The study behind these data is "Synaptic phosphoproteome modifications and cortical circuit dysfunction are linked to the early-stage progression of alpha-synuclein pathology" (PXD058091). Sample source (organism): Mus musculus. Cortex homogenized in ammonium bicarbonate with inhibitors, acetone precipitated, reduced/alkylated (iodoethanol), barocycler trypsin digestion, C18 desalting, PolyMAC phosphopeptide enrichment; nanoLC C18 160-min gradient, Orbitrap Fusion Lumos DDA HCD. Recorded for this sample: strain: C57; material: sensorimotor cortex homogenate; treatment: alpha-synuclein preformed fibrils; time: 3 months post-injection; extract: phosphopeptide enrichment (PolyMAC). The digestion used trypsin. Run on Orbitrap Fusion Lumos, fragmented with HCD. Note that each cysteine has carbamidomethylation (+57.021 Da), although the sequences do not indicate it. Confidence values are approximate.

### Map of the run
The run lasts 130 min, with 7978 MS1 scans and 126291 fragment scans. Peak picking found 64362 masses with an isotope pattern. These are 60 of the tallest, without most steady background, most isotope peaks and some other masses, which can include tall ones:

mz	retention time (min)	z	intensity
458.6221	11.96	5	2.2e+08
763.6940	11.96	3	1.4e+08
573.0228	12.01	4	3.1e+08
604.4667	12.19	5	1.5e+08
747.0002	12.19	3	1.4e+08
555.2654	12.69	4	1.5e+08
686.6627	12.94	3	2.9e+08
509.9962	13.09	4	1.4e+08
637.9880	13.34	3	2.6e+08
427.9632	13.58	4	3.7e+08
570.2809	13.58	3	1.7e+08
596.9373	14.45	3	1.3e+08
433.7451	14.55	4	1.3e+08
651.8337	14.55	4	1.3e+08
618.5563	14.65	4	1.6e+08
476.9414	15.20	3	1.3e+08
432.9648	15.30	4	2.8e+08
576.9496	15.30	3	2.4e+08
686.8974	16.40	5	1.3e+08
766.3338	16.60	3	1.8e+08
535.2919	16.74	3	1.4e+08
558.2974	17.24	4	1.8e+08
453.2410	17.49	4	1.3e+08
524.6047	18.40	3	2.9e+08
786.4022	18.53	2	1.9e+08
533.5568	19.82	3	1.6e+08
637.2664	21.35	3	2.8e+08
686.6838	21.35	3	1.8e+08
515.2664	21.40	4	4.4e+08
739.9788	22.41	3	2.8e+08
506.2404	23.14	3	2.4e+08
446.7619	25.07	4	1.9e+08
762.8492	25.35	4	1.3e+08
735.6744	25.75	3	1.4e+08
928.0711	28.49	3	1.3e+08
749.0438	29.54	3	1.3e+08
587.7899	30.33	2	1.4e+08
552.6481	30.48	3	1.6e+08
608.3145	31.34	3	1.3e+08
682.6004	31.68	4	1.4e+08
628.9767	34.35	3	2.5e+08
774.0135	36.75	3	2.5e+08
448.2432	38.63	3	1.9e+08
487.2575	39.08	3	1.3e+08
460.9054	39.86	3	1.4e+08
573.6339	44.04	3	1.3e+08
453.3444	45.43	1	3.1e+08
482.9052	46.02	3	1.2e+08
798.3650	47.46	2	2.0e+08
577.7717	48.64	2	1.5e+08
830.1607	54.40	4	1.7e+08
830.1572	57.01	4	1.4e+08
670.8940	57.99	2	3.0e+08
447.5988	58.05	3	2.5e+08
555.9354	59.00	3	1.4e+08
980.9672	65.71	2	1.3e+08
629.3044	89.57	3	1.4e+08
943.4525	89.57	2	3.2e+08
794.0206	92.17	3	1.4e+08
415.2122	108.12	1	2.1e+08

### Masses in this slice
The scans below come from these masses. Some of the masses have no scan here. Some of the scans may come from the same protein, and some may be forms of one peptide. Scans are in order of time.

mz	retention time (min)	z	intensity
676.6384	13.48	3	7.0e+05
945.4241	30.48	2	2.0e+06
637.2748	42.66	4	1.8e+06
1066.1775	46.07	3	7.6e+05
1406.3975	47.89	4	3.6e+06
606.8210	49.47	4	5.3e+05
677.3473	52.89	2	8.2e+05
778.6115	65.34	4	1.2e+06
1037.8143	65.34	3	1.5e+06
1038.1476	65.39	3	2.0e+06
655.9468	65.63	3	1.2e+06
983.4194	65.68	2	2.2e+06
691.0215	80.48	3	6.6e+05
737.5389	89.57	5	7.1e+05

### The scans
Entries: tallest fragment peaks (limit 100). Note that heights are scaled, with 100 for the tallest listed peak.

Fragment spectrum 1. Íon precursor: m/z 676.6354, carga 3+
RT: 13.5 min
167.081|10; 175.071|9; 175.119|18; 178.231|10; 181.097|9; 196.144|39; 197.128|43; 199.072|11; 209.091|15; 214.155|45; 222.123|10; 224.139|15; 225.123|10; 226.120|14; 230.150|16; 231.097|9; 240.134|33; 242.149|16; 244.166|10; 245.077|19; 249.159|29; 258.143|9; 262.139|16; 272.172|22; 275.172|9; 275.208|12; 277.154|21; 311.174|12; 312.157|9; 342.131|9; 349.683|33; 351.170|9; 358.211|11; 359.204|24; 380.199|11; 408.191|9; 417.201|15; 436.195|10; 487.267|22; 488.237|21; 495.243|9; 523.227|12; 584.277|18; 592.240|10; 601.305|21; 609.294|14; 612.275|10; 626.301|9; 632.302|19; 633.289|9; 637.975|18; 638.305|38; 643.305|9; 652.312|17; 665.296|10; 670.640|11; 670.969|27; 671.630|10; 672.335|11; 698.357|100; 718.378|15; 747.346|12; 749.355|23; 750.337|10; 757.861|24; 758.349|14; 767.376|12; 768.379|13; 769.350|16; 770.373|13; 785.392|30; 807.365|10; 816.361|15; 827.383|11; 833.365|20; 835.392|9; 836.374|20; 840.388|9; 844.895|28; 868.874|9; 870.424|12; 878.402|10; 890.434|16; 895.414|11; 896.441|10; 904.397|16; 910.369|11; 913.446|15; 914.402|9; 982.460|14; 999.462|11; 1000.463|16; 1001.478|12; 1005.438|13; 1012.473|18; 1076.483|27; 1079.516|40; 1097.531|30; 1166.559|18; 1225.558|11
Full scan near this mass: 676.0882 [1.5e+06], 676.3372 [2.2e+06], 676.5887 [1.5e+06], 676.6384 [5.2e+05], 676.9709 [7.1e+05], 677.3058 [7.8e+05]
Peptide: QLSSPNHS(+79.97)PSQSPNQSPR
Match probability: 0.90
Could also be: QLSSPNHSPS(+79.97)QSPNQSPR (0.10)
Protein: Formin-2 (Fmn2, Q9JL04)
Assigned peaks (first sequence):
ion	m/z
int SS	175.071
y1	175.119
a2	214.155
b2-H2O	224.139
b2-NH3	225.123
b2	242.149
y2	272.172
b3-H2O	311.174
b3-NH3	312.157
y6 2+	349.683
y3	359.204
b8-H3PO4 2+	417.201
int SPNH	436.195
y4	487.267
y5-NH3	584.277
y5	601.305
b6-H2O	609.294
y12-H3PO4 2+	652.312
precursor-H2O 3+	670.640
y6	698.357
b7-NH3	747.346
y14-H3PO4 2+	757.861
y7-H2O	767.376
y7	785.392
y16-H3PO4 2+	844.895
b17-H3PO4 2+	878.402
y8	913.446
y10-H2O	1079.516
y10	1097.531
y11-H3PO4	1166.559

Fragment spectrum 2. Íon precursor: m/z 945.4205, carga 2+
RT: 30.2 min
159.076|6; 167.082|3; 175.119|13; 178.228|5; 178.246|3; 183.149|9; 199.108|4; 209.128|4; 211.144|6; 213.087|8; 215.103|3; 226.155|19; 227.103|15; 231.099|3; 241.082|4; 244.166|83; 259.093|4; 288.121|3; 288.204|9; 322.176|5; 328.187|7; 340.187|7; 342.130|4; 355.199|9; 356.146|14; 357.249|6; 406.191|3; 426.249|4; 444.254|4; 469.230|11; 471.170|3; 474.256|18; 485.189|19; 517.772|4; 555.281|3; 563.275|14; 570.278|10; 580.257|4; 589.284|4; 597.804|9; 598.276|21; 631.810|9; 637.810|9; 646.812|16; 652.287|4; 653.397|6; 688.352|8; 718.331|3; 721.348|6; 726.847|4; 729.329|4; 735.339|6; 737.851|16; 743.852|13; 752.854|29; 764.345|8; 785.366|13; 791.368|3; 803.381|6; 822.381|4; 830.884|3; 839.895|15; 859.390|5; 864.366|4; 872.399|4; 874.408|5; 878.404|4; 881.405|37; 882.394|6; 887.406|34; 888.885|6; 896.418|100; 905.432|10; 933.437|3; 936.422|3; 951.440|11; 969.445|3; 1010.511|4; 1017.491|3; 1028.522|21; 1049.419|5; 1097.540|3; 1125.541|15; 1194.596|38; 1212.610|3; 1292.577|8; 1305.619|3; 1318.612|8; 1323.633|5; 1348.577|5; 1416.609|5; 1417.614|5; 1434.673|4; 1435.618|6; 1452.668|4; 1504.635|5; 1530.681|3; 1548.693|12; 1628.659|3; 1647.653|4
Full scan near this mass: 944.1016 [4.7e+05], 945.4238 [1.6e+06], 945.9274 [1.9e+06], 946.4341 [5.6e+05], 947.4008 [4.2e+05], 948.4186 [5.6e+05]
Peptide: LPEEEPS(+79.97)PKDVDTEPK
Match probability: 0.90
Could also be: none close
Protein: Formin-2 (Fmn2, Q9JL04)
Assigned peaks:
ion	m/z
a2	183.149
b2	211.144
y2-H2O	226.155
y2	244.166
b3-H2O	322.176
b3	340.187
y3-H2O	355.199
int PEE	356.146
b4	469.230
y4	474.256
int PEEE	485.189
int PKDVD	555.281
a5	570.278
b5-H2O	580.257
y5	589.284
y11-H3PO4 2+	597.804
b5	598.276
y6	688.352
y13-H3PO4 2+	726.847
b7-H3PO4	764.345
y7-H2O	785.366
y14-H3PO4 2+	791.368
y7	803.381
y15-H3PO4 2+	839.895
y15 2+	888.885
precursor-H2O 2+	936.422
y9-H2O	1010.511
y9	1028.522
y10-H3PO4	1097.540
y11-H3PO4	1194.596
y11	1292.577
b12-H3PO4	1318.612
y12-H3PO4	1323.633
b12	1416.609
b12 13C	1417.614

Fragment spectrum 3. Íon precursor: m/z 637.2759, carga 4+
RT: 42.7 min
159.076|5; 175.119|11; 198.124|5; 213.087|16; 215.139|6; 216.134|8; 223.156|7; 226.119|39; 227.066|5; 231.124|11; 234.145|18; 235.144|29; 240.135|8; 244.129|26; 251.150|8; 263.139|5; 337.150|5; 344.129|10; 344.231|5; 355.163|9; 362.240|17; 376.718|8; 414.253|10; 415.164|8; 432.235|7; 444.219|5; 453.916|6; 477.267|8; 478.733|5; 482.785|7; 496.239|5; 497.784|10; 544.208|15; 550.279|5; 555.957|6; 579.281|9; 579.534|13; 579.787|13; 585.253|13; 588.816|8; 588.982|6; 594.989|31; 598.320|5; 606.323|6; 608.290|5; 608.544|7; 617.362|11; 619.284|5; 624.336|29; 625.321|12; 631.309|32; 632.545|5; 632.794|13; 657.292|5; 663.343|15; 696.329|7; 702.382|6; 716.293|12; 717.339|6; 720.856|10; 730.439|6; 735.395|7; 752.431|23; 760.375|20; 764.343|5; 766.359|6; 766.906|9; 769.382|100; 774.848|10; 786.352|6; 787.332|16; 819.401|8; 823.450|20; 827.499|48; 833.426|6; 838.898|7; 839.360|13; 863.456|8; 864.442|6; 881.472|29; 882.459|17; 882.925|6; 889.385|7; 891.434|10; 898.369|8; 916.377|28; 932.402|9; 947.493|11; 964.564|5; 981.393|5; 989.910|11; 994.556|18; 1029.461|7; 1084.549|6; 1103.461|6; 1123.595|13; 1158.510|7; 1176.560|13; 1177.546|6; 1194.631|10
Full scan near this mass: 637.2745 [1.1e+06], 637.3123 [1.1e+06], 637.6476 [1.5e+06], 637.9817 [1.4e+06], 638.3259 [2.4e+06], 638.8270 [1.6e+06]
Peptide: YVTGFDSVDDESKHSDHMFSDK
Match probability: 0.90
Could also be: none close
Protein: AMP deaminase 3 (Ampd3, O08739)
Assigned peaks:
ion	m/z
a2	235.144
y2-H2O	244.129
b2	263.139
y4	496.239
y6	764.343
y14 2+	839.360
y16 2+	932.402
y17-NH3 2+	981.393
y17 2+	989.910
y9	1103.461
Further peaks fit a co-eluting peptide: KHLEINPDHPIVETLR [z=3] - y1 175.119, y5 617.362, y7 827.499, b8 947.493, y8 964.564

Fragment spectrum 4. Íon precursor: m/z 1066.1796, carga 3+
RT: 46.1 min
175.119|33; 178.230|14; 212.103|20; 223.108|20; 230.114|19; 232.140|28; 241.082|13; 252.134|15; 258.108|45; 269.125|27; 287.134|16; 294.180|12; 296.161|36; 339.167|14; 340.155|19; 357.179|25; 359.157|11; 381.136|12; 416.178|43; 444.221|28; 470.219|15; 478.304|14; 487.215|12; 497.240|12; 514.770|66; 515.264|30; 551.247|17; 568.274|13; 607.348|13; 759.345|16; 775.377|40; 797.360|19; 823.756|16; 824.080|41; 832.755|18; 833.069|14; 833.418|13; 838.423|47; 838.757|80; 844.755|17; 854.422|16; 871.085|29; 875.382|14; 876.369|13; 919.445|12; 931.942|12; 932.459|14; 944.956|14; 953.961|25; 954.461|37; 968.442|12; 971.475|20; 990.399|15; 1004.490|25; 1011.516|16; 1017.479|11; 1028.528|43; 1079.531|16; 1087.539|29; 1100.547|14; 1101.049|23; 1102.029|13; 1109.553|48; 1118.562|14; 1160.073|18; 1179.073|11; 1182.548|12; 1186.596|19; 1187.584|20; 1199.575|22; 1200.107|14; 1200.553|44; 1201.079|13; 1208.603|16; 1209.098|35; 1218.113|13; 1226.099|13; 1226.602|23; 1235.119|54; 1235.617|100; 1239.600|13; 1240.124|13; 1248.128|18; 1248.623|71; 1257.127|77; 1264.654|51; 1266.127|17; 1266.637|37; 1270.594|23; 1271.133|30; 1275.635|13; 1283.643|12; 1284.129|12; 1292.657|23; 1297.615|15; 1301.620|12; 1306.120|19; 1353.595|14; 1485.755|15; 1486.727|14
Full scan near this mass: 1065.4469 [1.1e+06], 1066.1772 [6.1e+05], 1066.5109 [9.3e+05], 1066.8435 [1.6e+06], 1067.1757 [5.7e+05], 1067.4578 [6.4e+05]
Peptide: GTQEVAPPTPLTPTSHTANTS(+79.97)PRPVSGMER
Match probability: 0.80
Could also be: something unlisted (0.20)
Protein: Casein kinase I isoform delta (Csnk1d, Q9DC28), if the peptide is right
Assigned peaks:
ion	m/z
y1	175.119
b3-H2O	269.125
b3	287.134
int PPT	296.161
int QEV-H2O	339.167
int QEV	357.179
int TQE	359.157
b4	416.178
b5-H2O	497.240
y9 2+	514.770
b6-H2O	568.274
int PPTPLT	607.348
y7	775.377
y18-H3PO4 2+	953.961
y18-H3PO4 2+ 13C	954.461
y19-H3PO4 2+	1004.490
y9	1028.528
y21-H3PO4 2+	1109.553
y22-H3PO4 2+	1160.073
y22-NH3 2+	1200.553
y23-H3PO4 2+	1208.603
y23-H3PO4 2+ 13C	1209.098
y24-H3PO4 2+	1257.127
y25-H3PO4 2+	1292.657
y24-NH3 2+	1297.615
y24 2+	1306.120

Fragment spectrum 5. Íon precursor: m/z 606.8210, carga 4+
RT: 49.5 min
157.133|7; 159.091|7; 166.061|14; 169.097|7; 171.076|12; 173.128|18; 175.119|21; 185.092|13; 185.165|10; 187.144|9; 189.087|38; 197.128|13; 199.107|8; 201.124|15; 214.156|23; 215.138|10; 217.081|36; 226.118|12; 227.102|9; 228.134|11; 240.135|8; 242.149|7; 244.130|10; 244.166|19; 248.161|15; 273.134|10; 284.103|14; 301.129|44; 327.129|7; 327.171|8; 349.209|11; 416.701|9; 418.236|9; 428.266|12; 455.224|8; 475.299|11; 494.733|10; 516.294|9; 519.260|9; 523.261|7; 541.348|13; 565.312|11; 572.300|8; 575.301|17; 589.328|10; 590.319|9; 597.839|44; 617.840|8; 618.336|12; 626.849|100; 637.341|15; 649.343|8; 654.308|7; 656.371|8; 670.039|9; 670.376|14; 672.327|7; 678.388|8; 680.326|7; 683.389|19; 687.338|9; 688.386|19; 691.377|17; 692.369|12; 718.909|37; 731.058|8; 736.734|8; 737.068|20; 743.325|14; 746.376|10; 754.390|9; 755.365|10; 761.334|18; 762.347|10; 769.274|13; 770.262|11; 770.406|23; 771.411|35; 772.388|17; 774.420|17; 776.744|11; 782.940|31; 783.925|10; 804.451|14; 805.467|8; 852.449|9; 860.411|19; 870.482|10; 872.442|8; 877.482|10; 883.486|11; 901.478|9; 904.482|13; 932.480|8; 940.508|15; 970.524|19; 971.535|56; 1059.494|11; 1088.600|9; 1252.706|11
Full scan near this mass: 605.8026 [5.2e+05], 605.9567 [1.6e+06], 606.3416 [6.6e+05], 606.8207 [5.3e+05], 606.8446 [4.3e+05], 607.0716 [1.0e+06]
Peptide: SEAEKDTVQALPVRPDLPETTK
Match probability: 0.99
Could also be: none close
Protein: Formin-2 (Fmn2, Q9JL04)
Assigned peaks:
ion	m/z
a2	189.087
b2	217.081
y2	248.161
b5 2+	273.134
y3	349.209
y11 3+	418.236
b9 2+	494.733
int PVRPD	565.312
y5	575.301
y11-H2O 2+	617.840
y11-NH3 2+	618.336
y11 2+	626.849
y18 3+	670.039
y6-H2O	670.376
y12 2+	683.389
y6	688.386
y13 2+	718.909
y20 3+	736.734
y20 3+ 13C	737.068
b7-H2O	743.325
b14-NH3 2+	754.390
b7	761.334
y14-NH3 2+	774.420
y14 2+	782.940
b8	860.411
y17 2+	940.508
b10	1059.494
y11	1252.706

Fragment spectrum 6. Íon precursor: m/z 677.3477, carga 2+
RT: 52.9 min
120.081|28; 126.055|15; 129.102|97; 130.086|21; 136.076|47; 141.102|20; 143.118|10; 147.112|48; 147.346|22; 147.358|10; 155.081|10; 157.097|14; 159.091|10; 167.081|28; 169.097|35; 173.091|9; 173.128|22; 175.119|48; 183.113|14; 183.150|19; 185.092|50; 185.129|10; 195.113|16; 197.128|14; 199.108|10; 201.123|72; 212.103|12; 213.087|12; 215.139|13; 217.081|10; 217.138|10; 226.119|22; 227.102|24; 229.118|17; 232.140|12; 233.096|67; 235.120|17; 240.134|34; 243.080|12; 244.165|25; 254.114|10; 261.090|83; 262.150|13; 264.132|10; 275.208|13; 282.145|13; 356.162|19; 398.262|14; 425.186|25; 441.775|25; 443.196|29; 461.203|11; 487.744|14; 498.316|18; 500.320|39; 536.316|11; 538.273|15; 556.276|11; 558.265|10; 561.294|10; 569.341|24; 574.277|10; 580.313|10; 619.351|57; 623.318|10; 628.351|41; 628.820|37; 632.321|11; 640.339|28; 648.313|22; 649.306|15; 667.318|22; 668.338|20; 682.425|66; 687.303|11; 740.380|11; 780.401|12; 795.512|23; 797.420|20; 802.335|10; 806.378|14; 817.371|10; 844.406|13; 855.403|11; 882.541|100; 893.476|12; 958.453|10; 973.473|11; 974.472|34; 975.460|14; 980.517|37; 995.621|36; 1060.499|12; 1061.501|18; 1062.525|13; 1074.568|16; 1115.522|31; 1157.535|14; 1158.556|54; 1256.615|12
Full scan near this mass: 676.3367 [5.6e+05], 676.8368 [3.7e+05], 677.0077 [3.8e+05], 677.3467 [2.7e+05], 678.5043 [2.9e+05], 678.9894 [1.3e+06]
Peptide: EMISLLS(+79.97)PQKK
Match probability: 0.99
Could also be: none close
Protein: Afadin- and alpha-actinin-binding protein (Ssx2ip, Q8VC66)
Assigned peaks:
ion	m/z
y1-H2O	129.102
y1-NH3	130.086
y1	147.112
a2	233.096
b2-H2O	243.080
b2	261.090
y2	275.208
b3-H2O	356.162
y7-H3PO4 2+	398.262
y8-H3PO4 2+	441.775
b4-H2O	443.196
b4	461.203
y9-H3PO4 2+	498.316
y4	500.320
b5-H2O	556.276
y5-H3PO4	569.341
precursor-H3PO4 2+	628.351
y5-H2O	649.306
y5	667.318
precursor-H2O 2+	668.338
y6-H3PO4	682.425
y6	780.401
y7-H3PO4	795.512
y8-H3PO4	882.541
y7	893.476
y8	980.517
y9-H3PO4	995.621

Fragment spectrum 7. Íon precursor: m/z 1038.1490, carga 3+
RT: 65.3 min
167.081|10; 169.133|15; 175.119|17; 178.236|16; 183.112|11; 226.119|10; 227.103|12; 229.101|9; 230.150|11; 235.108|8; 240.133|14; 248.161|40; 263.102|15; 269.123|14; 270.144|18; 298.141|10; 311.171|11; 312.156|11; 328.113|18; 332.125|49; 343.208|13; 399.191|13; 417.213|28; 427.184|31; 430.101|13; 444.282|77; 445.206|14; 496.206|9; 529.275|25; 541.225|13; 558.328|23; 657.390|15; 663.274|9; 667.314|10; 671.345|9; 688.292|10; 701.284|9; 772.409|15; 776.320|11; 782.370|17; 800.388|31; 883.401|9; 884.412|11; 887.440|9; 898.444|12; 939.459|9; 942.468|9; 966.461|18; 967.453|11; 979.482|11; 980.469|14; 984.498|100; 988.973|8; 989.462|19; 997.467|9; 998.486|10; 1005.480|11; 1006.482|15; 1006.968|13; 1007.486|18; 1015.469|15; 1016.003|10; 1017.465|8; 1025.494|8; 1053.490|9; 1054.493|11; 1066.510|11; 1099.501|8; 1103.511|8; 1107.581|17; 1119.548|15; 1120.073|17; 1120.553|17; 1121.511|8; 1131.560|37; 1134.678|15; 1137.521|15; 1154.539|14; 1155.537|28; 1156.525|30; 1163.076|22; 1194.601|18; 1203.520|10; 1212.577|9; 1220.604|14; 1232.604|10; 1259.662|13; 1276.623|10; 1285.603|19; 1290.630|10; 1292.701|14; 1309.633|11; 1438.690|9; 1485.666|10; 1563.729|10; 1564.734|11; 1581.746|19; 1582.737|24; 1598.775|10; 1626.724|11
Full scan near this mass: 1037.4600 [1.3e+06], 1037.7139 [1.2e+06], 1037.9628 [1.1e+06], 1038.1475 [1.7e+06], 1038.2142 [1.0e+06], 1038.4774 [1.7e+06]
Peptide: FDS(+79.97)LEDSPEEREPLQKFPDDVNPVTK with an M+1 precursor
Match probability: 0.99
Could also be: none close
Protein: Succinate dehydrogenase assembly factor 4, mitochondrial (Sdhaf4, Q8BTE0)
Assigned peaks:
ion	m/z
y2-H2O	230.150
a2	235.108
y2	248.161
b2	263.102
int VNP	311.171
int PDD	328.113
b3-H3PO4	332.125
int PDDV	427.184
b3	430.101
y4	444.282
b4-H3PO4	445.206
int PDDVN	541.225
y5	558.328
y6	657.390
y7	772.409
b7-H3PO4	776.320
y8	887.440
y9	984.498
b17-H3PO4 2+	1015.469
b19-H3PO4 2+	1121.511
y10	1131.560
y20 2+	1163.076
y21 2+	1220.604
y11	1259.662
y22-NH3 2+	1276.623
b22-H3PO4 2+	1285.603
b14-H3PO4	1626.724

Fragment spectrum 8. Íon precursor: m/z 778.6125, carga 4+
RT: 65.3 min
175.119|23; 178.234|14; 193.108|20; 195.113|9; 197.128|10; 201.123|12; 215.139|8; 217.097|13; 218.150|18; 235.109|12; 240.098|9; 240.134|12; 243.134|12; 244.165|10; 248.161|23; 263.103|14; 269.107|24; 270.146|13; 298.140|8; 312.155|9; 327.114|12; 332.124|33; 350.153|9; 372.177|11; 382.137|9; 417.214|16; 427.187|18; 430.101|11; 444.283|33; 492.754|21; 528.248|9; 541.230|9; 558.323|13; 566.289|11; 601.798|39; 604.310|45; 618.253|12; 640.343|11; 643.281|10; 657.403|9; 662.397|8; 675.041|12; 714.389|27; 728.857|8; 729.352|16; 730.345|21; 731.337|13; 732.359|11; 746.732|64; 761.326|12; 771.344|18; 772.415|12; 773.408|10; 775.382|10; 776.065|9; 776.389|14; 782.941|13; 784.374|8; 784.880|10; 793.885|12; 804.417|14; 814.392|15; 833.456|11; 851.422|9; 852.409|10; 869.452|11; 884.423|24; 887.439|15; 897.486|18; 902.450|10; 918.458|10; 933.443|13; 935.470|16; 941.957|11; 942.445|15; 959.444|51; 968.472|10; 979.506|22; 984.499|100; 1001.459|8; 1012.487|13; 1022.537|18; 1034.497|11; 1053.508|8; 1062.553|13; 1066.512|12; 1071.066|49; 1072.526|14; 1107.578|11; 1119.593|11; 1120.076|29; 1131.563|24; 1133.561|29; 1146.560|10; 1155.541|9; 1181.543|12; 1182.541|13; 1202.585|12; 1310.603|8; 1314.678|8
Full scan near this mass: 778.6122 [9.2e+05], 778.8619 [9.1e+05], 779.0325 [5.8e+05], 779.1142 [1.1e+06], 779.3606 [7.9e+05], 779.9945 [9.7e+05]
Peptide: FDS(+79.97)LEDSPEEREPLQKFPDDVNPVTK
Match probability: 0.65
Could also be: FDSLEDS(+79.97)PEEREPLQKFPDDVNPVTK (0.20)
Protein: Succinate dehydrogenase assembly factor 4, mitochondrial (Sdhaf4, Q8BTE0)
Assigned peaks (first sequence):
ion	m/z
a2	235.109
y2	248.161
b2	263.103
b3-H3PO4	332.124
b3	430.101
y4	444.283
y9 2+	492.754
int PDDVN	541.230
y5	558.323
y10 2+	566.289
y6	657.403
y19 3+	746.732
y7	772.415
y8-H2O	869.452
y8	887.439
b16-H3PO4 2+	941.957
y9	984.499
y18-NH3 2+	1062.553
y18 2+	1071.066
y19 2+	1119.593
y10	1131.563

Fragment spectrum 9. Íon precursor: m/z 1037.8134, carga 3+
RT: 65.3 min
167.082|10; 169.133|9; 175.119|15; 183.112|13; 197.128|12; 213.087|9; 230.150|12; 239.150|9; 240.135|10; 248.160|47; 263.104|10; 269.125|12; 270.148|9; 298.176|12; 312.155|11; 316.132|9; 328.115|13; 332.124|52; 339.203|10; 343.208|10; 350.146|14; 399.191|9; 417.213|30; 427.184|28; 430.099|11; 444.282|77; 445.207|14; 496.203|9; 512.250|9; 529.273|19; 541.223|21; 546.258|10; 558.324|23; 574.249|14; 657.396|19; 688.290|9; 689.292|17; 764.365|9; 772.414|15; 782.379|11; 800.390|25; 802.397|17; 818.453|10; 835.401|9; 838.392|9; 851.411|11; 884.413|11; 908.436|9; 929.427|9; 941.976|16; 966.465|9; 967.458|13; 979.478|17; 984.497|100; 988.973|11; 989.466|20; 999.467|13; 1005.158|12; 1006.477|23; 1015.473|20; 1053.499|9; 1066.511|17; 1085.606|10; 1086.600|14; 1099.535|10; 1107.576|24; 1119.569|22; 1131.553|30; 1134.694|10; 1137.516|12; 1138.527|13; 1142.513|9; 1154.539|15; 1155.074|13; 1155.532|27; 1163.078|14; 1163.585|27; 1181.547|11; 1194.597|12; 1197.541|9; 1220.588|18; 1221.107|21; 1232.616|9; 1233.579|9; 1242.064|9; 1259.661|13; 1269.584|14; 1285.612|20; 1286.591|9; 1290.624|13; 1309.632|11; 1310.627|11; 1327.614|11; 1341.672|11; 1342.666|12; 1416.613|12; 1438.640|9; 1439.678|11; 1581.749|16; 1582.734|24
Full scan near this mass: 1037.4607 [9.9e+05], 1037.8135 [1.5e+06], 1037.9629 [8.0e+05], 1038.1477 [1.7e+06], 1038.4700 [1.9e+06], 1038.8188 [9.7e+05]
Peptide: FDS(+79.97)LEDSPEEREPLQKFPDDVNPVTK
Match probability: 0.99
Could also be: none close
Protein: Succinate dehydrogenase assembly factor 4, mitochondrial (Sdhaf4, Q8BTE0)
Assigned peaks:
ion	m/z
y2-H2O	230.150
y2	248.160
b2	263.104
int PVT	298.176
int PDD	328.115
b3-H3PO4	332.124
int PLQ	339.203
int PDDV	427.184
b3	430.099
y4	444.282
b4-H3PO4	445.207
int PDDVN	541.223
y5	558.324
b5-H3PO4	574.249
y6	657.396
y7	772.414
y9-NH3	967.458
y9	984.497
precursor-H3PO4 3+	1005.158
b17-H3PO4 2+	1015.473
y19 2+	1119.569
y10	1131.553
y20 2+	1163.078
y20 2+ 13C	1163.585
y21 2+	1220.588
y11	1259.661
b22-H3PO4 2+	1285.612
y23 2+	1341.672
b12-H3PO4	1416.613

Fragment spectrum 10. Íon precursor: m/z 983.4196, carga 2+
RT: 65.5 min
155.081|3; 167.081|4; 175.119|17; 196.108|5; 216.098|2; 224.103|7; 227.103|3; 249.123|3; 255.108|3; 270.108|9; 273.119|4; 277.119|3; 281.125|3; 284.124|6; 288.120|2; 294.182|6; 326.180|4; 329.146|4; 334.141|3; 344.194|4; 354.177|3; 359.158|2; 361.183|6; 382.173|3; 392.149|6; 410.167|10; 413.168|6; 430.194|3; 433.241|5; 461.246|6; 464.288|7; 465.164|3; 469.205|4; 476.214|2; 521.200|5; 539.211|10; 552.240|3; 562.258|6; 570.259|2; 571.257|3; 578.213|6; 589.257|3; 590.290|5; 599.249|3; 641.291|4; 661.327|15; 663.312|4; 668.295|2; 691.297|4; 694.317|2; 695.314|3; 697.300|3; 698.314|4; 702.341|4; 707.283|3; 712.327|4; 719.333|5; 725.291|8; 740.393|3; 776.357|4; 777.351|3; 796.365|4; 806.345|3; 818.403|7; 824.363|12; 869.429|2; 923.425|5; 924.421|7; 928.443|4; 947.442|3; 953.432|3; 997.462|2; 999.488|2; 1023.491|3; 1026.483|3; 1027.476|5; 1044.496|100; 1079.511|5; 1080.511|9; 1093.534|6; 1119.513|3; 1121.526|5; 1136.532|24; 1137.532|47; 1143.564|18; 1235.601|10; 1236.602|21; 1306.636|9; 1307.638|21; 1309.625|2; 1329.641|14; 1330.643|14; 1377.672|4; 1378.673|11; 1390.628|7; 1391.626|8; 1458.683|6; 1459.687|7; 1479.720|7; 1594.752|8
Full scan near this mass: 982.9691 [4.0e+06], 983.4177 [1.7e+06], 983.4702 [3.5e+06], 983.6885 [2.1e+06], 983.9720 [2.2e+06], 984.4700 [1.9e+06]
Peptide: GS(+79.97)PGEEWVPEVEEASQR
Match probability: 0.99
Could also be: none close
Protein: Formin-2 (Fmn2, Q9JL04)
Assigned peaks:
ion	m/z
y1	175.119
b3-H3PO4	224.103
int EAS-H2O	270.108
b4-H3PO4	281.125
int PGE	284.124
int EAS	288.120
b5-H3PO4	410.167
int PGEE	413.168
y4	461.246
b6-H3PO4	539.211
y5	590.290
int PGEEW	599.249
int PGEEWV	698.314
y6	719.333
b7-H3PO4	725.291
y7	818.403
b8-H3PO4	824.363
y8	947.442
y9-H2O	1026.483
y9-NH3	1027.476
y9	1044.496
y10	1143.564
y11	1329.641
y11 13C	1330.643
y12	1458.683
y12 13C	1459.687

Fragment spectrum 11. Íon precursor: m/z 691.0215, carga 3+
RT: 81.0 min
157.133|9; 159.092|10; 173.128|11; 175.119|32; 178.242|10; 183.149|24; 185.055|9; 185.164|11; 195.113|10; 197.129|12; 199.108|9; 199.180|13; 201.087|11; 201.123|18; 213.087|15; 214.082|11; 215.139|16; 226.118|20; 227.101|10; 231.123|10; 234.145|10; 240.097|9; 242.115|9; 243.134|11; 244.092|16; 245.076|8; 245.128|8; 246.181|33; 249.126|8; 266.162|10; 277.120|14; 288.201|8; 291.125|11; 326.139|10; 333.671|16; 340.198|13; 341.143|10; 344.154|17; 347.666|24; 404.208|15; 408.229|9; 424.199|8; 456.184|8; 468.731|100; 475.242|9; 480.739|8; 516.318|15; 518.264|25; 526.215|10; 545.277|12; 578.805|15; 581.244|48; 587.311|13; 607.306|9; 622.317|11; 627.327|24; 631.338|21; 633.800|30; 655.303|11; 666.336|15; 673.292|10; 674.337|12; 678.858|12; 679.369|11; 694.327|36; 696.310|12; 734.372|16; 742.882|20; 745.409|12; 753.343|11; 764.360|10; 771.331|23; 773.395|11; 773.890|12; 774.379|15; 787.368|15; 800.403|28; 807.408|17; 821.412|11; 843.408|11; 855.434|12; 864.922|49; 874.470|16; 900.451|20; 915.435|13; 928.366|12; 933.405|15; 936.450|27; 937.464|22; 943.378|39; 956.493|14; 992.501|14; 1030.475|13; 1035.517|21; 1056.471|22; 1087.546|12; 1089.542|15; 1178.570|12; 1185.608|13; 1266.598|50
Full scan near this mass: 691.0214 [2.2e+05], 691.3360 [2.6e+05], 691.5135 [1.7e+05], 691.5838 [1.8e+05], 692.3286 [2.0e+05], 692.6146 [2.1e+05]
Peptide: SPMHRVTVQEVLT(+79.97)QLPR
Match probability: 0.45
Could also be: M(+15.99)PLSALYGSLSFLQQLSEA (0.05); something unlisted (0.50)
Protein: Focadhesin (Focad, A2AKG8), if the peptide is right
Assigned peaks (first sequence):
ion	m/z
y1	175.119
b4 2+	227.101
y5 2+	347.666
y6 2+	404.208
y8 2+	518.264
y5	694.327
y6	807.408
b15 2+	900.451
y16 2+	992.501
y8	1035.517

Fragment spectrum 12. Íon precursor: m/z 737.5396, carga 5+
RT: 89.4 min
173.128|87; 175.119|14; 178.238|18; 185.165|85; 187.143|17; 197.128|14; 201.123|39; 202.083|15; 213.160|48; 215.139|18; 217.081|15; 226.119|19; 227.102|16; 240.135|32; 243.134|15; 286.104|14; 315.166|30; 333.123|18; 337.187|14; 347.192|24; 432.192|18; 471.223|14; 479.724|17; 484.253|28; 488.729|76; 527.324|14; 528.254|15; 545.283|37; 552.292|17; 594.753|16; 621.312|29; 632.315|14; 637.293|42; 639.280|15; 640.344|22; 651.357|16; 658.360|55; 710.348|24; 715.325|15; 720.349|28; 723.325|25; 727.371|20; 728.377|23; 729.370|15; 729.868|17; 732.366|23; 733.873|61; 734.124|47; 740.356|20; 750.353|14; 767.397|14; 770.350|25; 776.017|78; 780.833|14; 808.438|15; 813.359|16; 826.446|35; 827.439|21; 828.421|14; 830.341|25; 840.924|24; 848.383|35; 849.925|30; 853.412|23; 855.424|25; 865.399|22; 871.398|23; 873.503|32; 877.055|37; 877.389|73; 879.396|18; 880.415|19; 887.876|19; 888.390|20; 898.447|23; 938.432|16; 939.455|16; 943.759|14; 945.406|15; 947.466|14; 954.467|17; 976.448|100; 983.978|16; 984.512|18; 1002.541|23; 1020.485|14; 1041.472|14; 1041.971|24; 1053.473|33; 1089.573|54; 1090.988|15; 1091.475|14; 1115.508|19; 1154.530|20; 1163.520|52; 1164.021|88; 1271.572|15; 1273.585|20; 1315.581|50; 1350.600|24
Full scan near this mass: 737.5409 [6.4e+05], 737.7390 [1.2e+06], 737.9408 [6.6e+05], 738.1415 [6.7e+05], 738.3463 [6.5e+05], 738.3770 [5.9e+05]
Peptide: VILSNMVSISSEPFGHLVDDGDIS(+79.97)DPEEHHAEK
Match probability: 0.99
Could also be: none close
Protein: EARP and GARP complex-interacting protein 1 (Eipr1, Q8K0G5)
Assigned peaks:
ion	m/z
a2	185.165
b2	213.160
int LSN	315.166
int SNM	333.123
y3	347.192
int SNMV	432.192
y8-H2O 2+	479.724
y4	484.253
y8 2+	488.729
b5	527.324
int PFGHL	552.292
y5	621.312
y11-H3PO4 2+	637.293
b6-H2O	640.344
int PFGHLV	651.357
b6	658.360
y13-H3PO4 2+	723.325
y6	750.353
y14-H3PO4 2+	780.833
b8-H2O	826.446
b8-NH3	827.439
b16-H2O 2+	840.924
b16 2+	849.925
y7	879.396
y16-H3PO4 2+	887.876
y8	976.448
y19-H3PO4 2+	1041.472
y19-H3PO4 2+ 13C	1041.971
y9	1091.475
y21-H3PO4 2+	1163.520
y21-H3PO4 2+ 13C	1164.021
y23-H3PO4 2+	1271.572
y11-H3PO4	1273.585

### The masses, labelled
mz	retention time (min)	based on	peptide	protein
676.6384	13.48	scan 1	QLSSPNHS(+79.97)PSQSPNQSPR (site uncertain)	Fmn2
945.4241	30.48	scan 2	LPEEEPS(+79.97)PKDVDTEPK	Fmn2
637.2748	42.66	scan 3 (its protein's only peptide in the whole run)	YVTGFDSVDDESKHSDHMFSDK	Ampd3 (rests on one peptide)
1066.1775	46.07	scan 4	GTQEVAPPTPLTPTSHTANTS(+79.97)PRPVSGMER (uncertain)	Csnk1d, if the peptide is right
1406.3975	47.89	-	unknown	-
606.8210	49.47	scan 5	SEAEKDTVQALPVRPDLPETTK	Fmn2
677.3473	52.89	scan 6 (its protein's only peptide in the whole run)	EMISLLS(+79.97)PQKK	Ssx2ip (rests on one peptide)
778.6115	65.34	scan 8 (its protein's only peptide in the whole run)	FDS(+79.97)LEDSPEEREPLQKFPDDVNPVTK (site uncertain)	Sdhaf4 (rests on one peptide)
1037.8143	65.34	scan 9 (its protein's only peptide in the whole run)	FDS(+79.97)LEDSPEEREPLQKFPDDVNPVTK	Sdhaf4 (rests on one peptide)
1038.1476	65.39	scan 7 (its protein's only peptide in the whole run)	FDS(+79.97)LEDSPEEREPLQKFPDDVNPVTK with an M+1 precursor	Sdhaf4 (rests on one peptide)
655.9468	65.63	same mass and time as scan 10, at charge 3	GS(+79.97)PGEEWVPEVEEASQR	Fmn2
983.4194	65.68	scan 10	GS(+79.97)PGEEWVPEVEEASQR	Fmn2
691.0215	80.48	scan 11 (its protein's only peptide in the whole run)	SPMHRVTVQEVLT(+79.97)QLPR (only a guess)	Focad, if the peptide is right (rests on one peptide)
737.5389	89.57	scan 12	VILSNMVSISSEPFGHLVDDGDIS(+79.97)DPEEHHAEK	Eipr1

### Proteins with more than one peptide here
- Scans 1, 2, 5 and 10: 4 peptides of Formin-2 (Fmn2, Q9JL04). These scans cover residues 243-264, 338-354, 402-419 and 608-623 of its 1578 residues.